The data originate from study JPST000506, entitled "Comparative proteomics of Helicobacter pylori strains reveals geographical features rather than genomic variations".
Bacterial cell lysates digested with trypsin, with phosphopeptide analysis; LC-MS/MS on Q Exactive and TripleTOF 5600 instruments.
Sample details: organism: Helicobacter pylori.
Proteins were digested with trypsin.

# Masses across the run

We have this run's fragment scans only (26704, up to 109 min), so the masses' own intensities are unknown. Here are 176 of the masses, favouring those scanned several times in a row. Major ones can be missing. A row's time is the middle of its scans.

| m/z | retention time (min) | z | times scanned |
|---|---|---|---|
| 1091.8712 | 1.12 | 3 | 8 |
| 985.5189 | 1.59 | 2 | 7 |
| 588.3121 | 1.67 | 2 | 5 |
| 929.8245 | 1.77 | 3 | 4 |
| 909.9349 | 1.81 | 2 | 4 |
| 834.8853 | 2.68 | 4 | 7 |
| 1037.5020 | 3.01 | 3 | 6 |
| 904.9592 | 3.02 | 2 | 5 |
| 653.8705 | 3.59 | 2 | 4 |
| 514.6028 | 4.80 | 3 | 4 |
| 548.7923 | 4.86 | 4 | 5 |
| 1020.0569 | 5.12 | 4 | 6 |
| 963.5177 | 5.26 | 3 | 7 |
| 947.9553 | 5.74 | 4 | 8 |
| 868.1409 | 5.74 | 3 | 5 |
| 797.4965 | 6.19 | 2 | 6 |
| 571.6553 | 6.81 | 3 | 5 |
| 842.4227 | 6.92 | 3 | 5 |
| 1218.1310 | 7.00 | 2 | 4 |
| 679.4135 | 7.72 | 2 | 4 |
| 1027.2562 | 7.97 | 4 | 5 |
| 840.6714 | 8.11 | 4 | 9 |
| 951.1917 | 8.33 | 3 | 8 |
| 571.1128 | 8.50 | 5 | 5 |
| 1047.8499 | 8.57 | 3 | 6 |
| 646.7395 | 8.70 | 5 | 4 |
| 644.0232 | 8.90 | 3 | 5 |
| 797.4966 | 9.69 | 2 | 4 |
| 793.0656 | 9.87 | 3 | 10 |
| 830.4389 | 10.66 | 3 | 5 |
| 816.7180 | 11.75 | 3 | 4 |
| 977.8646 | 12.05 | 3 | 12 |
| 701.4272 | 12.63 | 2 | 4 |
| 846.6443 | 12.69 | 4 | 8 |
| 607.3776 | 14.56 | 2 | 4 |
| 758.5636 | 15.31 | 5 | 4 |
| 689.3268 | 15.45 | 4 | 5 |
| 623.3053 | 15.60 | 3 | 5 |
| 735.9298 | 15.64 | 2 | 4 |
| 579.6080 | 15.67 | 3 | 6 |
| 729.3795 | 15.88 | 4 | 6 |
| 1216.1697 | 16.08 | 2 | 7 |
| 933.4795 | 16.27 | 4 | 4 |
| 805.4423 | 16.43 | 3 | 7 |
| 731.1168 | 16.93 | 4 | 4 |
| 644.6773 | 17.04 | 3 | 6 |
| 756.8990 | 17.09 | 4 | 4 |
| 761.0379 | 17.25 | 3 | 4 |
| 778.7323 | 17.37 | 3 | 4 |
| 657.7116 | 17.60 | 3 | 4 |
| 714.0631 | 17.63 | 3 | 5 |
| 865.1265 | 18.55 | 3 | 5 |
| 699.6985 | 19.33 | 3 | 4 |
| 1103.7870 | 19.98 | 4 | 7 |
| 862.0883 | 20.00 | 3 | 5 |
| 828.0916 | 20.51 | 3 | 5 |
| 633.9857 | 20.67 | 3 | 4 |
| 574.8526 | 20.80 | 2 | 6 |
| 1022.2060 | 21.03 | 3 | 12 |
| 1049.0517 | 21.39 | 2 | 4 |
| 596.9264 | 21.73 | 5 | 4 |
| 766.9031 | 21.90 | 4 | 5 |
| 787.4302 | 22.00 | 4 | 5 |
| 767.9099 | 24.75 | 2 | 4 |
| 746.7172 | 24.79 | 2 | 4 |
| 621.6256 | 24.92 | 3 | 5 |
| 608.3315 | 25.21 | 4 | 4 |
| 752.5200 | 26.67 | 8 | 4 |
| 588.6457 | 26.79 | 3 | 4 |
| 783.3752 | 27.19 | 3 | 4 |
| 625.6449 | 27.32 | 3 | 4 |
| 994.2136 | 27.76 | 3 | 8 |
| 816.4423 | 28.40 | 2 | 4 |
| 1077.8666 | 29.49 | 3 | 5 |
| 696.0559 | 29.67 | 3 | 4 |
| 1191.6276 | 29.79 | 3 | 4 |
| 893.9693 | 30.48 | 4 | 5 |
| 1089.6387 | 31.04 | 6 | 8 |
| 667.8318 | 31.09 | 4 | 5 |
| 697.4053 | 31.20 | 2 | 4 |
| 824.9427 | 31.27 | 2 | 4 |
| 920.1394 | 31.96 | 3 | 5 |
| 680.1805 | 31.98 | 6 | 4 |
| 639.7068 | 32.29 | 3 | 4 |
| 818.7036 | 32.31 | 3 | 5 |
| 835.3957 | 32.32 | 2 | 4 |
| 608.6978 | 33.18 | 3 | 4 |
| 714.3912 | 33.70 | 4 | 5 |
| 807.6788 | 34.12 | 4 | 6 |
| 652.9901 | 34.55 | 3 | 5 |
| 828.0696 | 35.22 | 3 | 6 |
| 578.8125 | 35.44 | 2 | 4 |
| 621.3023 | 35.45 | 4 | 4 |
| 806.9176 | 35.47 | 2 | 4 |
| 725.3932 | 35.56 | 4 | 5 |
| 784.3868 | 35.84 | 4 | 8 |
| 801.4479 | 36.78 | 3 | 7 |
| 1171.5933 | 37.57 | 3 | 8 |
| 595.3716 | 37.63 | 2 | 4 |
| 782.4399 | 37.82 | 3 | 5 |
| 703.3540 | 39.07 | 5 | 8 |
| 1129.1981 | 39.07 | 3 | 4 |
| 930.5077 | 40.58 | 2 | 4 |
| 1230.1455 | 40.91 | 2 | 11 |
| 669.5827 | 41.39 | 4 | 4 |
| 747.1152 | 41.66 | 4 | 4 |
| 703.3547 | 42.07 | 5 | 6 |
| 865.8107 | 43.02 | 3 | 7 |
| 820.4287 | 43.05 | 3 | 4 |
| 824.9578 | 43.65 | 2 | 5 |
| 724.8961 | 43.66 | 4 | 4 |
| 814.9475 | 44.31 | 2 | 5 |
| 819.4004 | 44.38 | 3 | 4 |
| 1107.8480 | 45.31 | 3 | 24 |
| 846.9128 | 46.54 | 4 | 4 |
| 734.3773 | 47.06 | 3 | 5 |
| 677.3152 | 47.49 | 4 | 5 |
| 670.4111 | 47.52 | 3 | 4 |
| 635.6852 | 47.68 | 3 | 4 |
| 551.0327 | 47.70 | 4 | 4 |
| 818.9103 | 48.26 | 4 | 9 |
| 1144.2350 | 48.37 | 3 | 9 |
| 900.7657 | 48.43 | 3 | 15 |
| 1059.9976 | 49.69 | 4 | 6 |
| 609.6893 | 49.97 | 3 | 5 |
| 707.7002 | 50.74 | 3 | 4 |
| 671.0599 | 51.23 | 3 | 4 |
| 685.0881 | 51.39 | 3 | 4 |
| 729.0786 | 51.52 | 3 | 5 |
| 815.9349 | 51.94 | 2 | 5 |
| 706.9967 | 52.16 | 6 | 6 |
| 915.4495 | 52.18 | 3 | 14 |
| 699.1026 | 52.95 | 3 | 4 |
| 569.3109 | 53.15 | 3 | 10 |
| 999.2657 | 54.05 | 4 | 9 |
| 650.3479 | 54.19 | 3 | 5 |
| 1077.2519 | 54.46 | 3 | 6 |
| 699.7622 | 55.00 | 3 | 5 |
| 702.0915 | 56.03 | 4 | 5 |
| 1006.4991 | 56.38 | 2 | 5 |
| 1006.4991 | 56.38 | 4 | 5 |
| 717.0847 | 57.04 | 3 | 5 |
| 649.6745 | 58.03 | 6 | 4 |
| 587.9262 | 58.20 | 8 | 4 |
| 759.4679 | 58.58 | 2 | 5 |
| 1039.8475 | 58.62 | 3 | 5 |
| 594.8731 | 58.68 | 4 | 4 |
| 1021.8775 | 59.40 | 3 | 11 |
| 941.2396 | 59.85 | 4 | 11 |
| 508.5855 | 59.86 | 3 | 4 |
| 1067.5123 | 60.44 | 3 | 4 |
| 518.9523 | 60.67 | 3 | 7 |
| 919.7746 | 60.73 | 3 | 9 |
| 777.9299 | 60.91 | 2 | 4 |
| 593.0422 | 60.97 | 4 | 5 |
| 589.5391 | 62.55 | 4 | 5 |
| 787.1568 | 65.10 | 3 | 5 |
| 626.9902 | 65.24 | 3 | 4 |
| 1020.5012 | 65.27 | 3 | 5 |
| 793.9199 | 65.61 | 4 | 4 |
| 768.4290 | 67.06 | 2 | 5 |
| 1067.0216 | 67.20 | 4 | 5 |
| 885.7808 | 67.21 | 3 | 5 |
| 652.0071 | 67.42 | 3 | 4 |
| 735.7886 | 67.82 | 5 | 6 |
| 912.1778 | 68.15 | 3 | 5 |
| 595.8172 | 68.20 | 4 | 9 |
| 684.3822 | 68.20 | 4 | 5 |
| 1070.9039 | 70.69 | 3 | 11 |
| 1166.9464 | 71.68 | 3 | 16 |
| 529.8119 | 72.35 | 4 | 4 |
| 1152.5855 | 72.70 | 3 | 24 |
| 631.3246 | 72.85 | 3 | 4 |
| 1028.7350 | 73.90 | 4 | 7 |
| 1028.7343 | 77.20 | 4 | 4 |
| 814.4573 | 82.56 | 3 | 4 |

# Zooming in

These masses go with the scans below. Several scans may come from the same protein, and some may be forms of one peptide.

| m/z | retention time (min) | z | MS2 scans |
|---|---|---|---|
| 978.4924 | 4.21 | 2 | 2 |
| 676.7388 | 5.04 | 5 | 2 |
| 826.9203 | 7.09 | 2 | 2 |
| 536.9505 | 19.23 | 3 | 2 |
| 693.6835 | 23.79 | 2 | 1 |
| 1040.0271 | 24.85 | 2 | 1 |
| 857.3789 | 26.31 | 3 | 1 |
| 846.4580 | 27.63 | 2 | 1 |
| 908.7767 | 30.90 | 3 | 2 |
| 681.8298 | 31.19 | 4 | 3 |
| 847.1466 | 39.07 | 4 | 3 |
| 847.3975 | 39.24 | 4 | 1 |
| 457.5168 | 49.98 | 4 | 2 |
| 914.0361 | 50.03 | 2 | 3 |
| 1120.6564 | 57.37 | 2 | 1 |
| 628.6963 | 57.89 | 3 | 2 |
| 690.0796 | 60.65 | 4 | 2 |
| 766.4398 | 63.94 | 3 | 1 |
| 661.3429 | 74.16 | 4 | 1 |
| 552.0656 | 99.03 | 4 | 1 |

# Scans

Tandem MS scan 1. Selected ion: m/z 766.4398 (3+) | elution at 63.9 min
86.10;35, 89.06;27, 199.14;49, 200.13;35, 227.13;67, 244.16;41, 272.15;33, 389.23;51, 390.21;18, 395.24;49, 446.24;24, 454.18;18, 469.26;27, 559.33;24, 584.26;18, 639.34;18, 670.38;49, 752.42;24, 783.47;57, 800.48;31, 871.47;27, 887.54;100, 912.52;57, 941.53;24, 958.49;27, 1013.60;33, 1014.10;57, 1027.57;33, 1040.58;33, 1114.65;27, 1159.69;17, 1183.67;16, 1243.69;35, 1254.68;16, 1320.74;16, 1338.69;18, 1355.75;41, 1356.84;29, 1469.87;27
Assigned peaks: 389.23 y3+ +LEK, 559.33 y5+ +LG, 800.48 y7+ +QL, 887.54 y8+ +S, 1114.65 y10+ +NL, 1243.69 y11+ +E, 1469.87 y13+ +IL, 1013.60 y18++, 272.15 b2+ +(cam)-IT, 941.53 b8+, 1183.67 b10+ +LE, 783.47 y7-NH3+, 670.38 y12-NH3++, 244.16 a2+, 86.10 imm L/I, 1014.10 y18++ 13C
Best candidate: (cam)-ITPYKPAILENLSQLLGLEK
Reliability: 35%

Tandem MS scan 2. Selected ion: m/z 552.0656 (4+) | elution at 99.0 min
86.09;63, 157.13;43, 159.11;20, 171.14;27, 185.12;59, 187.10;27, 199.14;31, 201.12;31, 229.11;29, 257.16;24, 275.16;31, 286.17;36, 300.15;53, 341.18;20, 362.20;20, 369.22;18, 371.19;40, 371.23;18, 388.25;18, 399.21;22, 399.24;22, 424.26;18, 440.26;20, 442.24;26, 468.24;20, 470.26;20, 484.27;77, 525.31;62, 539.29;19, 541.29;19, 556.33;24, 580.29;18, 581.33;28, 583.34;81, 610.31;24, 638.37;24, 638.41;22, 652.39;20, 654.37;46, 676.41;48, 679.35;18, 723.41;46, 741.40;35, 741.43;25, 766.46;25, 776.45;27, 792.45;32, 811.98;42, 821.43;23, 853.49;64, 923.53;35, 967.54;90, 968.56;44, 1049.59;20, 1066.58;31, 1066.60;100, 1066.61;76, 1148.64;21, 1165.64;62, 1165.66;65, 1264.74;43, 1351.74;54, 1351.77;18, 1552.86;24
Assigned peaks: 275.16 y2+ +QK, 388.25 y3+ +I, 525.31 y4+ +H, 638.41 y5+ +I, 766.46 y6+ +Q, 853.49 y7+ +S, 967.54 y8+ +N, 1066.60 y9+ +V, 1165.66 y10+ +V, 1264.74 y11+ +V, 1351.77 y12+ +S, 676.41 y12++, 776.45 y14++ +SI, 811.98 y15++ +A, 185.12 b2+ +AL, 371.19 b4+ +AD, 484.27 b5+ +L, 583.34 b6+ +V, 654.37 b7+ +A, 741.40 b8+ +S, 257.16 y2-H2O+, 371.23 y3-NH3+, 1049.59 y9-NH3+, 1148.64 y10-NH3+, 723.41 b8-H2O+, 923.53 b10-H2O+, 157.13 a2+, 286.17 int. SVV, 300.15 int. LAD
Best candidate: ALADLVASISVVVNSQIHIQK
Reliability: 99%

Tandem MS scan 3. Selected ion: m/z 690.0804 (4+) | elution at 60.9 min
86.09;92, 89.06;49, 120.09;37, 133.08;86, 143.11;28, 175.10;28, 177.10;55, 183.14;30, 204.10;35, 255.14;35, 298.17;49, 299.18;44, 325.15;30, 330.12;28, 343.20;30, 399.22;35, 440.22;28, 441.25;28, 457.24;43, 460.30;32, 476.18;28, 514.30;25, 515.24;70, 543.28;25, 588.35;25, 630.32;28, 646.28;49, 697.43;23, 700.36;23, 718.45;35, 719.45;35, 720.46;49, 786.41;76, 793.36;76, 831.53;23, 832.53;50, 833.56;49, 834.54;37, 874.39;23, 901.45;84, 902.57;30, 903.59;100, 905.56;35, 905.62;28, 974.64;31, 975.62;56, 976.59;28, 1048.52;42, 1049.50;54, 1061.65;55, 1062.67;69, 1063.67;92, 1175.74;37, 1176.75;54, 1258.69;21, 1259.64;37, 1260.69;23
Assigned peaks: 1259.64 y11+, 630.32 y11++, 343.20 b3+ +TLQ, 901.45 b8+, 1048.52 b9+ +F
Best candidate: TLQTEAQEFESAYQNNLKDLDATK
Reliability: 60%

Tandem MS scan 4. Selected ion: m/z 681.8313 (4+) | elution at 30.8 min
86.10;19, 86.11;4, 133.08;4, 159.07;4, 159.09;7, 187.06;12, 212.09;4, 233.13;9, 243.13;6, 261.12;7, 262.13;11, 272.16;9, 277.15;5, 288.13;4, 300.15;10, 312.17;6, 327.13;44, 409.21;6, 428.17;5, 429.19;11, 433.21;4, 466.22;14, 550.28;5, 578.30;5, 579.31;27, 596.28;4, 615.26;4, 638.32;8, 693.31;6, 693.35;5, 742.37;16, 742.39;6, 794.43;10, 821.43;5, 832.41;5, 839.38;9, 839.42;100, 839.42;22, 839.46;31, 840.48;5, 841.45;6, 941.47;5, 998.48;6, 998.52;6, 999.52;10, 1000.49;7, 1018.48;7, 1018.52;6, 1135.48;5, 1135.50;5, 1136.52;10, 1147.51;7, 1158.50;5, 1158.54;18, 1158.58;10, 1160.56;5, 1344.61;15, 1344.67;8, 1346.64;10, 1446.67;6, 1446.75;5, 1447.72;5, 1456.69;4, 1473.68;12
Assigned peaks: 262.13 y2+ +DK, 409.21 y3+ +F, 466.22 y4+ +G, 579.31 y5+ +L, 742.37 y6+ +Y, 839.42 y7+ +P, 187.06 b2+ +DA, 300.15 b3+ +I, 429.19 b4+ +E, 615.26 b5+ +W, 1135.50 b9+, 1446.67 b12+ +PLT, 1158.58 b20++, 821.43 y7-H2O+, 272.16 a3+, 327.13 int. PND, 428.17 int. TPND, 433.21 int. LGFD, 578.30 int. PYLGF, 693.31 int. PYLGFD, 86.10 imm L/I
Best candidate: DAIEWC(cam)GFRPLTPNDIPYLGFDK
Reliability: 99%

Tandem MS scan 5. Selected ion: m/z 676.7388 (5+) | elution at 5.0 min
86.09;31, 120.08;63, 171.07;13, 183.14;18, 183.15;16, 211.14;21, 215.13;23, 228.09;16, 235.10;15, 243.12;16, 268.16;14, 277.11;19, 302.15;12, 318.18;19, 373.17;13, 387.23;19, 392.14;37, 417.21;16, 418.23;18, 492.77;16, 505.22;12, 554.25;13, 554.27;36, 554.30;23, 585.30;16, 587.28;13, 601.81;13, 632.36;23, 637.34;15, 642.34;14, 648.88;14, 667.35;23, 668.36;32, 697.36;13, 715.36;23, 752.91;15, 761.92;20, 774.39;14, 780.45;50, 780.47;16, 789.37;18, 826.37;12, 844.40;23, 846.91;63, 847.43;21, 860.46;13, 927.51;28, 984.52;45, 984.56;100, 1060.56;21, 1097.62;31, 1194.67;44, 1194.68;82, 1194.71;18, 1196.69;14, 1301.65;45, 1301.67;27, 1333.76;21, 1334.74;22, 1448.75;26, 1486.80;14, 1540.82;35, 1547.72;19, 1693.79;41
Assigned peaks: 417.21 y3+ +NQR, 554.27 y4+ +H, 667.35 y5+ +I, 780.45 y6+ +L, 927.51 y7+ +F, 984.52 y8+ +G, 492.77 y8++, 1097.62 y9+ +I, 1194.68 y10+ +P, 1540.82 y14+, 373.17 b3+ +KED, 715.36 b6+ +DKV, 844.40 b7+ +E, 601.81 b11++, 1301.65 b12+ +V, 1448.75 b13+ +F, 789.37 b14++ +E, 846.91 b15++ +D, 1334.74 y12-H2O+, 668.36 y12-NH3++, 761.92 y14-H2O++, 697.36 b6-H2O+, 826.37 b7-H2O+, 642.34 b12-H2O++, 235.10 int. FS, 268.16 int. PIG, 318.18 int. IGF, 392.14 int. FED, 120.08 imm F, 847.43 b15++ 13C
Best candidate: KEDDKVEITSGVFEDFSTGTPIGFLIHNQR
Reliability: 99%

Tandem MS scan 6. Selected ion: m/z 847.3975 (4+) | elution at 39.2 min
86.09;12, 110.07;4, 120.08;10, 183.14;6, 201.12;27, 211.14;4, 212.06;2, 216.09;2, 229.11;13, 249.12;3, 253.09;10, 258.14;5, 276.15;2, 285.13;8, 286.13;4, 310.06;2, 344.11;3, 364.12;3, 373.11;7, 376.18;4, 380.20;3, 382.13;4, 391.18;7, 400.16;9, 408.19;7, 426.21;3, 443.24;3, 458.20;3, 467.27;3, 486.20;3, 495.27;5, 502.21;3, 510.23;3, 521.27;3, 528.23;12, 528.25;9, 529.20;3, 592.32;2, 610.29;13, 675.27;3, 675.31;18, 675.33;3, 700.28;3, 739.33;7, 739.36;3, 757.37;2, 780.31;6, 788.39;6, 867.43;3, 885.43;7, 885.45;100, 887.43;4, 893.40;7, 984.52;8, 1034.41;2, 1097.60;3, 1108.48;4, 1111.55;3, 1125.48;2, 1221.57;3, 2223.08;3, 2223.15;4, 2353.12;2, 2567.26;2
Assigned peaks: 276.15 y2+ +EK, 391.18 y3+ +D, 528.23 y4+ +H, 675.31 y5+ +F, 788.39 y6+ +I, 885.45 y7+ +P, 443.24 y7++, 984.52 y8+ +V, 1097.60 y9+ +L, 1111.55 y19++, 229.11 b2+ +DI, 376.18 b3+ +F, 1221.57 b11+, 258.14 y2-H2O+, 510.23 y4-H2O+, 867.43 y7-H2O+, 1034.41 b9-NH3+, 201.12 a2+, 216.09 int. TN, 249.12 int. FT, 285.13 int. FH, 344.11 int. NND, 373.11 int. PC(cam)D, 382.13 int. HDE, 400.16 int. FHD, 408.19 int. GNVH, 486.20 int. PC(cam)DI, 495.27 int. PIFH, 529.20 int. FHDE, 610.29 int. PIFHD, 739.33 int. PIFHDE, 86.09 imm L/I
Best candidate: DIFTNNDC(cam)AIGNVHPC(cam)DIMTLVPIFHDEK selected as M+1
Reliability: 70%
Other contenders: DIFTNN(deam)DC(cam)AIGNVHPC(cam)DIMTLVPIFHDEK [10%]; DIFTN(deam)NDC(cam)AIGNVHPC(cam)DIMTLVPIFHDEK [5%]

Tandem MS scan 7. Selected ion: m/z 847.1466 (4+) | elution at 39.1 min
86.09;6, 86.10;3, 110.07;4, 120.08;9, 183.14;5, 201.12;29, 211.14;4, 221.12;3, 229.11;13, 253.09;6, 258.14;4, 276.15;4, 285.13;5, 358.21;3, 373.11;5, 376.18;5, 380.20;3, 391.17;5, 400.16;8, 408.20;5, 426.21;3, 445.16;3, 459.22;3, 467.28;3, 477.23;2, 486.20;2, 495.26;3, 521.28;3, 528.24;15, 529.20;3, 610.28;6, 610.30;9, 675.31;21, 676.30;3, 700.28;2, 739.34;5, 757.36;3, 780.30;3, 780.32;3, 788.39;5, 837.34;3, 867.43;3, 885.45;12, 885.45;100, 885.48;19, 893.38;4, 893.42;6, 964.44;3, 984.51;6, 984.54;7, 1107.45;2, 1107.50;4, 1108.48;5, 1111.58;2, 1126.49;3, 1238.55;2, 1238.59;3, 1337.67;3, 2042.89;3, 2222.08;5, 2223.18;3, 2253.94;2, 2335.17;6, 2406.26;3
Assigned peaks: 276.15 y2+ +EK, 391.17 y3+ +D, 528.24 y4+ +H, 675.31 y5+ +F, 788.39 y6+ +I, 885.45 y7+ +P, 984.51 y8+ +V, 2222.08 y19+, 1111.58 y19++, 2335.17 y20+ +I, 2406.26 y21+ +A, 229.11 b2+ +DI, 376.18 b3+ +F, 477.23 b4+ +T, 258.14 y2-H2O+, 867.43 y7-H2O+, 459.22 b4-H2O+, 201.12 a2+, 358.21 int. PIF, 373.11 int. PC(cam)D, 400.16 int. FHD, 408.20 int. GNVH, 445.16 int. TNND, 486.20 int. PC(cam)DI, 529.20 int. FHDE, 610.30 int. PIFHD, 739.34 int. PIFHDE
Best candidate: DIFTNNDC(cam)AIGNVHPC(cam)DIMTLVPIFHDEK
Reliability: 90%

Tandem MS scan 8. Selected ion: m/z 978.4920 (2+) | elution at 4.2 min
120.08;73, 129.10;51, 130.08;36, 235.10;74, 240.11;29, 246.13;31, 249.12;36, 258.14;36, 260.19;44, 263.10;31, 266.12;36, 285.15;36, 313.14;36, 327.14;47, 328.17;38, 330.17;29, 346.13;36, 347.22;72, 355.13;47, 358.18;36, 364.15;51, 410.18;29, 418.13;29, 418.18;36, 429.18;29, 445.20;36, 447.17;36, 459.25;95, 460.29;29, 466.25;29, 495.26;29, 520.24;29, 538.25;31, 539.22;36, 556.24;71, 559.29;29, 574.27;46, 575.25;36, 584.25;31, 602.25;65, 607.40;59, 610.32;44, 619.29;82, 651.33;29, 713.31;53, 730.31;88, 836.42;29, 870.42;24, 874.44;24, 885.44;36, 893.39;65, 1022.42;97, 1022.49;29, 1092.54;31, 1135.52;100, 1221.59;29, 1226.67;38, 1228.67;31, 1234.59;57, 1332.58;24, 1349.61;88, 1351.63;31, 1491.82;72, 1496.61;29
Assigned peaks: 260.19 y2+ +LK, 347.22 y3+ +S, 607.40 y5+ +FL, 1226.67 y10+, 1491.82 y12+ +HQ, 263.10 b2+ +DF, 364.15 b3+ +T, 602.25 b5+ +TH, 730.31 b6+ +Q, 893.39 b7+ +Y, 1022.42 b8+ +E, 1135.52 b9+ +L, 1234.59 b10+ +V, 1349.61 b11+ +D, 459.25 y8-NH3++, 346.13 b3-H2O+, 447.17 b4-H2O+, 584.25 b5-H2O+, 713.31 b6-NH3+, 1332.58 b11-NH3+, 235.10 a2+, 574.27 a5+, 266.12 int. HQ, 429.18 int. HQY, 120.08 imm F
Best candidate: DFTTHQYELVDFLSLK
Reliability: 99%

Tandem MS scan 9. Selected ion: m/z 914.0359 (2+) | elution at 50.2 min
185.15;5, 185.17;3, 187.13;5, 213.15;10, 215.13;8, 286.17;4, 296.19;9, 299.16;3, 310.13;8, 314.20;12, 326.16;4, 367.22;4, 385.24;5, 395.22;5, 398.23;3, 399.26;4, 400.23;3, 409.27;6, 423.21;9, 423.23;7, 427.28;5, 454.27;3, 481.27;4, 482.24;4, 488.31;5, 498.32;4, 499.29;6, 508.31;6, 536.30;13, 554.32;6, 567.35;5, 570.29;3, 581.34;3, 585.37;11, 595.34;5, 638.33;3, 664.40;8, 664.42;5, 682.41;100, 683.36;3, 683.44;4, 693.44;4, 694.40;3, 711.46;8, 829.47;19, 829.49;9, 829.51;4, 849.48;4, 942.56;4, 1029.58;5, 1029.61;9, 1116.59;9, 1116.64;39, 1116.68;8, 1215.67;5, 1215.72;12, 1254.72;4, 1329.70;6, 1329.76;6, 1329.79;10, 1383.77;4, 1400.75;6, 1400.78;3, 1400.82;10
Assigned peaks: 488.31 y4+, 585.37 y5+ +P, 682.41 y6+ +P, 829.47 y7+ +F, 942.56 y8+ +L, 1029.61 y9+ +S, 1116.64 y10+ +S, 1215.67 y11+ +V, 1329.76 y12+ +N, 1400.78 y13+ +A, 213.15 b2+ +VI, 314.20 b3+ +T, 427.28 b4+ +L, 498.32 b5+ +A, 711.46 b7+ +NV, 567.35 y5-H2O+, 664.40 y6-H2O+, 1383.77 y13-NH3+, 296.19 b3-H2O+, 409.27 b4-H2O+, 595.34 b6-NH3+, 693.44 b7-H2O+, 694.40 b7-NH3+, 185.17 a2+, 683.44 a7+, 286.17 int. TLA, 310.13 int. PPD, 399.26 int. ITLA, 536.30 int. PPDLI
Best candidate: VITLANVSSLFPPDLIK
Reliability: 99%

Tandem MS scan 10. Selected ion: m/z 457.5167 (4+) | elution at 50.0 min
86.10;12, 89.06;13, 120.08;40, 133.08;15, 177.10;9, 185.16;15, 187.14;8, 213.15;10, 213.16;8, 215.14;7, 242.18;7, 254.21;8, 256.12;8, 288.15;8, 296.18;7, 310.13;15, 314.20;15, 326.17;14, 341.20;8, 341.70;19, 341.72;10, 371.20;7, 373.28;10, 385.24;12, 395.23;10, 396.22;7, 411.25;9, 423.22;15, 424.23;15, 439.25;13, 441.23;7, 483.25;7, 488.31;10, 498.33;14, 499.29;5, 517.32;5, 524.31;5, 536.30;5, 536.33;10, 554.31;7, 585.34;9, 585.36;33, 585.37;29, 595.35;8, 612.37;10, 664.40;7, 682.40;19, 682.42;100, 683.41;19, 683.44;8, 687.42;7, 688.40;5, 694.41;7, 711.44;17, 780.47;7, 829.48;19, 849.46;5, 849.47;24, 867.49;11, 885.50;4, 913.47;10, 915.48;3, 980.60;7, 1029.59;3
The same neutral mass as scan 9, at another charge and at about the same time. Recurring here: that scan's b2+, b3+, b5+, y4+, y5+, y6+ and y7+.
Assigned peaks: 373.28 y3+ +LIK, 187.14 y3++, 488.31 y4+ +D, 585.36 y5+ +P, 682.42 y6+ +P, 341.70 y6++, 829.48 y7+ +F, 1029.59 y9+ +SL, 213.16 b2+ +VI, 314.20 b3+ +T, 498.33 b5+ +LA, 612.37 b6+ +N, 711.44 b7+ +V, 885.50 b9+ +SS, 242.18 y2-H2O+, 664.40 y6-H2O+, 595.35 b6-NH3+, 694.41 b7-NH3+, 780.47 b8-H2O+, 867.49 b9-H2O+, 980.60 b10-H2O+, 185.16 a2+, 683.44 a7+, 215.14 int. IT, 288.15 int. SSL, 326.17 int. PDL, 423.22 int. PPDL, 439.25 int. PDLI, 536.30 int. PPDLI, 86.10 imm L/I
Best candidate: VITLANVSSLFPPDLIK
Reliability: 99%

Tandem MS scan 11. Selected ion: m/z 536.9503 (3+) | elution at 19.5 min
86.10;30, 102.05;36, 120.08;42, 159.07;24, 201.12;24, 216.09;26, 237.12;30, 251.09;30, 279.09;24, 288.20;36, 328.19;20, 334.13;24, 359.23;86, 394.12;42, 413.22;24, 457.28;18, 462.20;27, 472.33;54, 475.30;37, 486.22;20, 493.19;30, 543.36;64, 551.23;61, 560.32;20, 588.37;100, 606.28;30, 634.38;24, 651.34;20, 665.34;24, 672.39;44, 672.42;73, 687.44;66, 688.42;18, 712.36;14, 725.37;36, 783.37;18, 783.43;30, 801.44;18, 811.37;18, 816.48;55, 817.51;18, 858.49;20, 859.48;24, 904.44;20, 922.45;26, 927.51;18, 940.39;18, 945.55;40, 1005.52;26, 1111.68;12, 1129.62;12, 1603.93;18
Assigned peaks: 475.30 y4+, 588.37 y5+ +L, 687.44 y6+ +V, 816.48 y7+ +E, 945.55 y8+ +E, 1129.62 y10+ +AL, 551.23 b5+, 922.45 b8+ +LEE, 457.28 y4-H2O+, 927.51 y8-H2O+, 1111.68 y10-H2O+, 334.13 b3-H2O+, 462.20 b4-H2O+, 904.44 b8-H2O+, 237.12 a2+, 86.10 imm L/I, 102.05 imm E
Best candidate: TYSQALEEVLNTLK
Reliability: 99%

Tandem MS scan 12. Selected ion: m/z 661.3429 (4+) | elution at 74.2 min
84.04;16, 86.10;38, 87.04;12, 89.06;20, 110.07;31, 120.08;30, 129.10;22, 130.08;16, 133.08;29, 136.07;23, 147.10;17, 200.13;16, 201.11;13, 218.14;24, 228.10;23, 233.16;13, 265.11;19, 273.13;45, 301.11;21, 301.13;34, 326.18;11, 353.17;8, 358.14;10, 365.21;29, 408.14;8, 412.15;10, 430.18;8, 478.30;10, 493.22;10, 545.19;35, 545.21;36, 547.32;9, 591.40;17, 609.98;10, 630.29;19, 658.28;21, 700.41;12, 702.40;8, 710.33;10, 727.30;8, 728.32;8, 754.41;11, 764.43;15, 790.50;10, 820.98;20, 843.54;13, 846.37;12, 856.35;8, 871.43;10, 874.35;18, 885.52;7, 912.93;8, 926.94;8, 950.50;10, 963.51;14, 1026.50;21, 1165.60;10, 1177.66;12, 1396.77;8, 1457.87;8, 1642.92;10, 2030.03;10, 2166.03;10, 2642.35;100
Assigned peaks: 218.14 y2+ +AK, 365.21 y3+ +F, 478.30 y4+ +L, 591.40 y5+ +L, 790.50 y7+ +AQ, 764.43 y13++, 820.98 y14++ +I, 301.13 b2+ +HY, 430.18 b3+ +E, 545.19 b4+ +D, 658.28 b5+ +L, 874.35 b7+ +SE, 926.94 b15++, 1026.50 b17++ +AQ, 130.08 y1-NH3+, 702.40 y6-NH3+, 412.15 b3-H2O+, 727.30 b6-H2O+, 856.35 b7-H2O+, 493.22 b8-NH3++, 110.07 a1+, 273.13 a2+, 630.29 a5+, 846.37 a7+, 2642.35 precursor+, 408.14 int. YED, 86.10 imm L/I
Best candidate: HYEDLSEKISRVMTYAQLLFAK
Reliability: 99%

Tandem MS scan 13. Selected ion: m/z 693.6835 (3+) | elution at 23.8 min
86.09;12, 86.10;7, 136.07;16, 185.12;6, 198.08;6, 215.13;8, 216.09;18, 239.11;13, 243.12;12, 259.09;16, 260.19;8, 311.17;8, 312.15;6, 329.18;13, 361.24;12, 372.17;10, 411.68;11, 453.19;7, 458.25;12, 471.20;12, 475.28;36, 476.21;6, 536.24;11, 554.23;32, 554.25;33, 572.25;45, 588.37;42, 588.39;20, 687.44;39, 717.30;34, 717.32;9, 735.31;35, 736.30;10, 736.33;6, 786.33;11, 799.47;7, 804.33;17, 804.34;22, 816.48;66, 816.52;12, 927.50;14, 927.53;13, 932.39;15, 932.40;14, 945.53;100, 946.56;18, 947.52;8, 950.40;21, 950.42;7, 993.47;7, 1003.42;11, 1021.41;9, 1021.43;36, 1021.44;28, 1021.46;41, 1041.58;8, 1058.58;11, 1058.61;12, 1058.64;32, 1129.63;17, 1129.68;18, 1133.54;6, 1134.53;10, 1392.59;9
Relative to scan 11, the neutral mass is about 470.20 Da heavier. The peaks in common include scan 11's y4+, y5+, y6+, y7+, y8+ and y10+. Shifted by that mass: that scan's b5+ to 1021.44 (b9+ here).
Assigned peaks: 260.19 y2+ +LK, 361.24 y3+ +T, 475.28 y4+ +N, 588.37 y5+ +L, 687.44 y6+ +V, 816.48 y7+ +E, 945.53 y8+ +E, 1058.61 y9+ +L, 1129.63 y10+ +A, 239.11 b2+ +HT, 471.20 b4+ +TM, 572.25 b5+ +T, 735.31 b6+ +Y, 411.68 b7++ +S, 950.40 b8+ +Q, 1021.44 b9+ +A, 1134.53 b10+ +L, 1392.59 b12+ +EE, 458.25 y4-NH3+, 799.47 y7-NH3+, 927.50 y8-H2O+, 1041.58 y9-NH3+, 453.19 b4-H2O+, 554.25 b5-H2O+, 717.30 b6-H2O+, 804.34 b7-H2O+, 932.39 b8-H2O+, 1003.42 b9-H2O+, 185.12 int. AL, 259.09 int. EE, 311.17 int. LNT-H2O, 329.18 int. LNT, 372.17 int. LEE, 86.09 imm L/I
Best candidate: HTTMTYSQALEEVLNTLK
Reliability: 99%

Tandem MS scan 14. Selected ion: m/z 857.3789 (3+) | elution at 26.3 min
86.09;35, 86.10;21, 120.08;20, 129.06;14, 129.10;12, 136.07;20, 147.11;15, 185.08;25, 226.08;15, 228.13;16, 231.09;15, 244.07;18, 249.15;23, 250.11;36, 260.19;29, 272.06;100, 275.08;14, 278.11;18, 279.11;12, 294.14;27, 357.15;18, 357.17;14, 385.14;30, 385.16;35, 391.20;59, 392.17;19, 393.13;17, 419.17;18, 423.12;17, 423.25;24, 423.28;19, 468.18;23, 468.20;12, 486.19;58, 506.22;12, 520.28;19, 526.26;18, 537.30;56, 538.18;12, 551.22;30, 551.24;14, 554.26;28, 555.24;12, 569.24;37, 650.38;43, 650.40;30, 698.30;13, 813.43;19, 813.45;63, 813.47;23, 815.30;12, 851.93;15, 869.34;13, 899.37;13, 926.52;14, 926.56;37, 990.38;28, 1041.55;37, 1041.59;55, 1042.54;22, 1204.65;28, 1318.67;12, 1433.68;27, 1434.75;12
Assigned peaks: 147.11 y1+ +K, 260.19 y2+ +I, 423.25 y3+ +Y, 537.30 y4+ +N, 650.38 y5+ +L, 813.45 y6+ +Y, 926.52 y7+ +L, 1041.55 y8+ +D, 1204.65 y9+ +Y, 1318.67 y10+ +N, 1433.68 y11+ +D, 272.06 b2+ +(pyro)-QC(cam), 385.16 b3+ +I, 486.19 b4+ +T, 990.38 b8+, 129.10 y1-H2O+, 520.28 y4-NH3+, 468.20 b4-H2O+, 569.24 b5-H2O+, 698.30 b6-H2O+, 244.07 a2+, 357.17 a3+, 231.09 int. TE, 250.11 int. NY-CO, 278.11 int. NY, 391.20 int. YLN, 393.13 int. DNY, 423.12 int. C(cam)FD, 506.22 int. NYDL, 554.26 int. YLNY, 555.24 int. YDLY, 86.09 imm L/I
Best candidate: (pyro)-QC(cam)ITTENC(cam)FDNYDLYLNYIK
Reliability: 99%

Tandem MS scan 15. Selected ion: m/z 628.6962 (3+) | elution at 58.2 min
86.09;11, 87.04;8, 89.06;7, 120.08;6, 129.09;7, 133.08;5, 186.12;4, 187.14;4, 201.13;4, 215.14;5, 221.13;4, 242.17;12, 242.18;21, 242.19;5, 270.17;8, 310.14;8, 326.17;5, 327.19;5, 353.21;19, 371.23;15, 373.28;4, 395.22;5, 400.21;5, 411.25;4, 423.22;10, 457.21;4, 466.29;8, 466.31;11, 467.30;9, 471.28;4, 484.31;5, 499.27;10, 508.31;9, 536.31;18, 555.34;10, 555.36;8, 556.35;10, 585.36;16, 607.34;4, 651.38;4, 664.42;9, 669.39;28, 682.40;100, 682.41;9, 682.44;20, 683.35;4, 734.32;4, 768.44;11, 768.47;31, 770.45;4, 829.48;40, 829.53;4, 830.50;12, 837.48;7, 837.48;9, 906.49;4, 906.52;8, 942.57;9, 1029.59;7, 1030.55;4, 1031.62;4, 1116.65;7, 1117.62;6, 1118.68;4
Against scan 9, this peptide measures about 57.01 Da heavier. Shared peaks include scan 9's y5+, y6+, y7+, y8+, y9+ and y10+. Shifted by that mass: that scan's b7+ to 768.47.
Assigned peaks: 373.28 y3+ +LIK, 187.14 y3++, 585.36 y5+ +PD, 682.41 y6+ +P, 829.48 y7+ +F, 942.57 y8+ +L, 1029.59 y9+ +S, 1116.65 y10+ +S, 270.17 b2+ +(cam)-VI, 371.23 b3+ +T, 484.31 b4+ +L, 555.36 b5+ +A, 669.39 b6+ +N, 768.47 b7+ +V, 471.28 y4-NH3+, 664.42 y6-H2O+, 353.21 b3-H2O+, 466.29 b4-H2O+, 651.38 b6-H2O+, 837.48 b8-H2O+, 242.18 a2+, 201.13 int. SL, 215.14 int. IT, 310.14 int. PPD, 326.17 int. PDL, 457.21 int. FPPD, 536.31 int. PPDLI, 86.09 imm L/I
Best candidate: (cam)-VITLANVSSLFPPDLIK
Reliability: 75%

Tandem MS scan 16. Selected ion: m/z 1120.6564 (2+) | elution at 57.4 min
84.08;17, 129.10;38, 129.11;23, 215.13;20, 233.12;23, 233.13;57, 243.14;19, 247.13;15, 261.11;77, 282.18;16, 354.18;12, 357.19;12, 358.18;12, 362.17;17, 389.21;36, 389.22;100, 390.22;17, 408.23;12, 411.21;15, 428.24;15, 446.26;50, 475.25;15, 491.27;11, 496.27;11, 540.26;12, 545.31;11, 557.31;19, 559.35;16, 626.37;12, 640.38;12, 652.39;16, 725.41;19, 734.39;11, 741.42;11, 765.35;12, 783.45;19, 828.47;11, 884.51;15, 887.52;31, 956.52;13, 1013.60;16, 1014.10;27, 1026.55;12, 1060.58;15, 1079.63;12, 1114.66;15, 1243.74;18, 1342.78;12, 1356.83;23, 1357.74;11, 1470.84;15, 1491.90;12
Assigned peaks: 389.22 y3+ +LEK, 446.26 y4+ +G, 559.35 y5+ +L, 887.52 y8+ +SQL, 1114.66 y10+ +NL, 1243.74 y11+ +E, 1356.83 y12+ +L, 1013.60 y18++, 215.13 b2+ +IT, 475.25 b4+ +PY, 884.51 b8+, 428.24 y4-H2O+, 783.45 y7-NH3+, 956.52 y17-NH3++, 282.18 int. PAI, 362.17 int. TPY, 557.31 int. PYKPA, 84.08 imm K-NH3, 1014.10 y18++ 13C
Best candidate: ITPYKPAILENLSQLLGLEK
Reliability: 90%

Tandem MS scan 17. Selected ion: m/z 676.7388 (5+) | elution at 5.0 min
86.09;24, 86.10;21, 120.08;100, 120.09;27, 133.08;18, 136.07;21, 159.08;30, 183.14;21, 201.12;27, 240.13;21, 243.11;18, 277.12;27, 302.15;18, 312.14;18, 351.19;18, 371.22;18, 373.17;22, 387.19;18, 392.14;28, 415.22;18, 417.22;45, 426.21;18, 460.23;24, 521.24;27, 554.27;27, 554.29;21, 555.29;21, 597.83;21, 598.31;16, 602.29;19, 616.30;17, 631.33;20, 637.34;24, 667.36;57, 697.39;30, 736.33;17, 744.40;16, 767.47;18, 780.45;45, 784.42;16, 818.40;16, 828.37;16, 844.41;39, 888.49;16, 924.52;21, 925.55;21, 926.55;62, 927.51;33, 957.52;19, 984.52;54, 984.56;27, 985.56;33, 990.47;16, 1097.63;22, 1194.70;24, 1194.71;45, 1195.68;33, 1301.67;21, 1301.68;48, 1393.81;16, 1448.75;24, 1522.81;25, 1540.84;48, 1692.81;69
Same precursor as scan 5 and at about the same time. The peaks in common include scan 5's y4+, y5+, y6+, y7+, y8+, y9+, y10+ and y14+.
Assigned peaks: 417.22 y3+ +NQR, 554.29 y4+ +H, 667.36 y5+ +I, 780.45 y6+ +L, 927.51 y7+ +F, 984.52 y8+ +G, 1097.63 y9+ +I, 1194.70 y10+ +P, 597.83 y10++, 1540.84 y14+, 373.17 b3+ +KED, 616.30 b5+ +DK, 844.41 b7+ +VE, 957.52 b8+ +I, 1301.67 b12+, 1448.75 b13+ +F, 1692.81 b15+ +ED, 818.40 b23+++, 1522.81 y14-H2O+, 240.13 b2-H2O+, 521.24 b9-NH3++
Best candidate: KEDDKVEITSGVFEDFSTGTPIGFLIHNQR
Reliability: 99%

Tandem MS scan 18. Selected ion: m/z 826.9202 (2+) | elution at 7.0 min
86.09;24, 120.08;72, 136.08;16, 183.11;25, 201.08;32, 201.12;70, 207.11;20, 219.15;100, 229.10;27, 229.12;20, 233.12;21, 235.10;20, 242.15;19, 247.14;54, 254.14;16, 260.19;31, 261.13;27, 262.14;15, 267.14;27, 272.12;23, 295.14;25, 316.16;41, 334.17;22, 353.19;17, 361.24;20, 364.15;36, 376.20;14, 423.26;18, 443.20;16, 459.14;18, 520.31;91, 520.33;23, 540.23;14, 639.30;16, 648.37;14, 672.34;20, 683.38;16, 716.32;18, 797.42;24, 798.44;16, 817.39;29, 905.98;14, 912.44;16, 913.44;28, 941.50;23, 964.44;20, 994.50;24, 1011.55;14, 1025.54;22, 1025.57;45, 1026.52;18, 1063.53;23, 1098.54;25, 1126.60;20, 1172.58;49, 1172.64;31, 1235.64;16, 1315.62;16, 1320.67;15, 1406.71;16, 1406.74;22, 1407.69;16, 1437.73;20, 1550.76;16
Assigned peaks: 260.19 y2+ +LK, 423.26 y3+ +Y, 520.31 y4+ +P, 683.38 y5+ +Y, 797.42 y6+ +N, 912.44 y7+ +D, 1025.54 y8+ +I, 1172.58 y9+ +F, 1406.71 y11+ +SF, 247.14 b2+ +VF, 334.17 b3+ +S, 229.12 b2-H2O+, 316.16 b3-H2O+, 219.15 a2+, 86.09 imm L/I, 120.08 imm F, 1407.69 y11+ 13C
Best candidate: VFSFFIDNYPYLK
Reliability: 99%

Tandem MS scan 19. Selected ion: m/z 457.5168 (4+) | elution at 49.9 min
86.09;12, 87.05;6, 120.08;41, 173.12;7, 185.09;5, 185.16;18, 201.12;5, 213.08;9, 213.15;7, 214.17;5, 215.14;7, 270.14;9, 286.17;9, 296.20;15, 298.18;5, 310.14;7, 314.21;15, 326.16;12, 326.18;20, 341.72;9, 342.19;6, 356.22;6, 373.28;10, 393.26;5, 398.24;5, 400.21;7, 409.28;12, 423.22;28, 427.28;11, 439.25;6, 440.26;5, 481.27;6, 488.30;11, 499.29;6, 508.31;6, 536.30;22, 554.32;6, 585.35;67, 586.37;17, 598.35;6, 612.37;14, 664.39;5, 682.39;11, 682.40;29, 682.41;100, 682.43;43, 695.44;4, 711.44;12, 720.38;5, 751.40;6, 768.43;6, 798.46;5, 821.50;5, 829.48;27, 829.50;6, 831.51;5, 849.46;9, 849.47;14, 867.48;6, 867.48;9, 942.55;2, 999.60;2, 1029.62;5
The same precursor as scan 10 and at about the same time. The peaks in common include that scan's b2+, b6+, b7+, y3+, y4+, y5+, y6+ and y7+.
Assigned peaks: 373.28 y3+ +LIK, 488.30 y4+ +D, 585.35 y5+ +P, 682.41 y6+ +P, 341.72 y6++, 829.48 y7+ +F, 942.55 y8+ +L, 1029.62 y9+ +S, 213.15 b2+ +VI, 314.21 b3+ +T, 427.28 b4+ +L, 612.37 b6+ +AN, 711.44 b7+ +V, 798.46 b8+ +S, 664.39 y6-H2O+, 296.20 b3-H2O+, 409.28 b4-H2O+, 867.48 b9-H2O+, 185.16 a2+, 201.12 int. SL, 215.14 int. IT, 286.17 int. TLA, 310.14 int. PPD, 398.24 int. LANV, 423.22 int. PPDL, 439.25 int. PDLI, 536.30 int. PPDLI, 86.09 imm L/I, 87.05 imm N
Best candidate: VITLANVSSLFPPDLIK
Reliability: 99%

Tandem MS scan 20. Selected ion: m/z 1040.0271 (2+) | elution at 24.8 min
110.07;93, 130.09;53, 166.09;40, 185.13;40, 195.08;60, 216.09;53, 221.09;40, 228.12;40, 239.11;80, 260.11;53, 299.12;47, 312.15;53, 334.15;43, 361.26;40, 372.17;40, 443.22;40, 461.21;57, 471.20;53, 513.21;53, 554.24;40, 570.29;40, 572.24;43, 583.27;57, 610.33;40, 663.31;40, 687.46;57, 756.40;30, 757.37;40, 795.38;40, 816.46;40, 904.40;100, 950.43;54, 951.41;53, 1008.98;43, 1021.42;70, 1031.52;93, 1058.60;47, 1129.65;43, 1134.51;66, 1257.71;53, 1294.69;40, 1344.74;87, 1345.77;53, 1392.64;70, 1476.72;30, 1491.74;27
Same neutral mass as scan 13, at another charge. Shared peaks include that scan's b2+, b4+, b5+, b9+, b10+, y7+, y9+ and y10+.
Assigned peaks: 361.26 y3+ +TLK, 687.46 y6+ +VLN, 816.46 y7+ +E, 1058.60 y9+ +LE, 1129.65 y10+ +A, 1257.71 y11+ +Q, 1344.74 y12+ +S, 239.11 b2+ +HT, 471.20 b4+ +TM, 572.24 b5+ +T, 950.43 b8+ +YSQ, 1021.42 b9+ +A, 1134.51 b10+ +L, 1392.64 b12+ +EE, 1491.74 b13+ +V, 130.09 y1-NH3+, 554.24 b5-H2O+, 110.07 a1+, 1031.52 precursor-NH3++, 185.13 int. AL, 372.17 int. LEE, 443.22 int. ALEE
Best candidate: HTTMTYSQALEEVLNTLK
Reliability: 99%

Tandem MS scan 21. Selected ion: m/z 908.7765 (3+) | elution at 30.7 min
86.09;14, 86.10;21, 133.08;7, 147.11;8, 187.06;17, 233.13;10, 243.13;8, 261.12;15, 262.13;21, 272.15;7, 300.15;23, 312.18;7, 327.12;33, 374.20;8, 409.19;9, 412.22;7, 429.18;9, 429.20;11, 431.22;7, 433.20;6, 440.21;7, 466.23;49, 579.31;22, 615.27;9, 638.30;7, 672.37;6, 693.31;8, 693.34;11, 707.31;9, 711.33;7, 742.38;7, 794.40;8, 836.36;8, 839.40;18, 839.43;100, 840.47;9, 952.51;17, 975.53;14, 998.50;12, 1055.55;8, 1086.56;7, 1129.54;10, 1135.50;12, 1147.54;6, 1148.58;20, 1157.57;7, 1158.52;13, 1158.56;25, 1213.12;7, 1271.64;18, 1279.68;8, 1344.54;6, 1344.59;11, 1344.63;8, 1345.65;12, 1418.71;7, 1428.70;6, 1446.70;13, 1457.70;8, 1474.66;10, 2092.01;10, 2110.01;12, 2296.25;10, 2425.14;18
Same neutral mass as scan 4, at another charge and at about the same time. The peaks in common include that scan's b9+, b12+, b20++, y2+, y4+, y5+, y6+ and y7+.
Assigned peaks: 147.11 y1+ +K, 262.13 y2+ +D, 466.23 y4+ +GF, 579.31 y5+ +L, 742.38 y6+ +Y, 839.43 y7+ +P, 952.51 y8+ +I, 975.53 y17++, 2110.01 y18+ +C(cam), 1055.55 y18++, 1148.58 y19++ +W, 2425.14 y20+ +E, 1213.12 y20++, 187.06 b2+ +DA, 300.15 b3+ +I, 429.20 b4+ +E, 615.27 b5+ +W, 1135.50 b9+, 1345.65 b11+ +PL, 1446.70 b12+ +T, 1158.56 b20++, 2092.01 y18-H2O+, 1428.70 b12-H2O+, 272.15 a3+, 233.13 int. PY-CO, 261.12 int. PY, 374.20 int. IPY
Best candidate: DAIEWC(cam)GFRPLTPNDIPYLGFDK
Reliability: 99%

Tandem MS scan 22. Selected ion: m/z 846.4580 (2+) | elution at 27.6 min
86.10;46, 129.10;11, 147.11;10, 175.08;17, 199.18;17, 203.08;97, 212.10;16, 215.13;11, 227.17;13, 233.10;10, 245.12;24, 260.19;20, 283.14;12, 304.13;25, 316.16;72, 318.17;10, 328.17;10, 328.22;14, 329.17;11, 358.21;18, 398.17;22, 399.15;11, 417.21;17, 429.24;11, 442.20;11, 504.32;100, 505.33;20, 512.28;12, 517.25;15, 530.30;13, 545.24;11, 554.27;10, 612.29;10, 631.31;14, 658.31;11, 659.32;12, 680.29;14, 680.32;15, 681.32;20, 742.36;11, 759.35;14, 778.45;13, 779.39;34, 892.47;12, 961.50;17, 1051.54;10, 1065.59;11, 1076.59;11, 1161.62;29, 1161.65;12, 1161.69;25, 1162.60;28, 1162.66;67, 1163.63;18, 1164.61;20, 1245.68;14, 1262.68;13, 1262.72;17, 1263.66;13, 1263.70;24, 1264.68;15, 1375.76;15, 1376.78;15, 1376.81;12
Assigned peaks: 147.11 y1+ +K, 260.19 y2+ +L, 504.32 y4+ +PF, 1065.59 y9+, 1162.60 y10+ +P, 1263.66 y11+ +T, 1376.78 y12+ +I, 203.08 b2+ +MA, 316.16 b3+ +I, 429.24 b4+ +I, 530.30 b5+ +T, 742.36 b7+ +PN(deam), 129.10 y1-H2O+, 1245.68 y11-H2O+, 512.28 b5-H2O+, 175.08 a2+, 328.22 int. IIT, 86.10 imm L/I, 1264.68 y11+ 13C
Best candidate: MAIITPN(deam)ADFLPFLK
Reliability: 60%
Other contenders: MAIITPNADFLPFLK selected as M+1 [35%]
Deamidation and a 13C precursor both add about 1 Da.

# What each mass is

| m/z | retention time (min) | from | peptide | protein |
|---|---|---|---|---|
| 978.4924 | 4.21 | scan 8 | DFTTHQYELVDFLSLK | ctkA |
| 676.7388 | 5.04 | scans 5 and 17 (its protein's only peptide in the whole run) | KEDDKVEITSGVFEDFSTGTPIGFLIHNQR | aroC (rests on one peptide) |
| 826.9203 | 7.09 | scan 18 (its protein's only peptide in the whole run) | VFSFFIDNYPYLK | DUF2393 domain-containing protein (A0A1A9H746) (rests on one peptide) |
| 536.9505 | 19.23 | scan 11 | TYSQALEEVLNTLK | M3 family oligoendopeptidase (A0ABD7CBI4) |
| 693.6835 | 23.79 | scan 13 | HTTMTYSQALEEVLNTLK | M3 family oligoendopeptidase (A0ABD7CBI4) |
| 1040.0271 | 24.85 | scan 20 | HTTMTYSQALEEVLNTLK | M3 family oligoendopeptidase (A0ABD7CBI4) |
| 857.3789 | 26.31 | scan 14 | (pyro)-QC(cam)ITTENC(cam)FDNYDLYLNYIK | Acetone carboxylase subunit alpha (A0A0B2EK84) |
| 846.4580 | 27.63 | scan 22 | MAIITPN(deam)ADFLPFLK (uncertain) | Exonuclease (A0ABD7CBT4) |
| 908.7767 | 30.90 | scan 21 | DAIEWC(cam)GFRPLTPNDIPYLGFDK | FAD-binding oxidoreductase (A0AAE7PF12) |
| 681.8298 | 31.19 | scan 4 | DAIEWC(cam)GFRPLTPNDIPYLGFDK | FAD-binding oxidoreductase (A0AAE7PF12) |
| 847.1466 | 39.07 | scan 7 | DIFTNNDC(cam)AIGNVHPC(cam)DIMTLVPIFHDEK | Acetone carboxylase subunit alpha (A0A0B2EK84) |
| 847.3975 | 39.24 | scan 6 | DIFTNNDC(cam)AIGNVHPC(cam)DIMTLVPIFHDEK selected as M+1 (modification uncertain) | Acetone carboxylase subunit alpha (A0A0B2EK84) |
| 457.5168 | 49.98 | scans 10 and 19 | VITLANVSSLFPPDLIK | lon |
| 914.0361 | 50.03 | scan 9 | VITLANVSSLFPPDLIK | lon |
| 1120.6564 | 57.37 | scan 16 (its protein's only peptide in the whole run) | ITPYKPAILENLSQLLGLEK | ispDF (rests on one peptide) |
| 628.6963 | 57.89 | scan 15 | (cam)-VITLANVSSLFPPDLIK (uncertain) | lon, if the peptide is right |
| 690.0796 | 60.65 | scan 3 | TLQTEAQEFESAYQNNLKDLDATK (uncertain) | a variant or close relative of M3 family oligoendopeptidase (A0ABD7CBI4), if the peptide is right |
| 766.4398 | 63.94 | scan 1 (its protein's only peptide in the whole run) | (cam)-ITPYKPAILENLSQLLGLEK (only a guess) | ispDF, if the peptide is right (rests on one peptide) |
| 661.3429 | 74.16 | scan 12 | HYEDLSEKISRVMTYAQLLFAK | a variant or close relative of M3 family oligoendopeptidase (A0ABD7CBI4) |
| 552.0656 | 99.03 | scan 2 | ALADLVASISVVVNSQIHIQK | LPP20 family lipoprotein (A0A438QEL2) |

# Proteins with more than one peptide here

- Scans 6, 7 and 14: 2 peptides of Acetone carboxylase subunit alpha (B0X69_01210, A0A0B2EK84). These scans cover residues 124-152 and 592-611 of its 765 residues.
- Scans 11, 12, 13 and 20: 3 peptides of M3 family oligoendopeptidase (HGK51_02270, A0ABD7CBI4) or of its close relatives. Scan 3 may belong here too.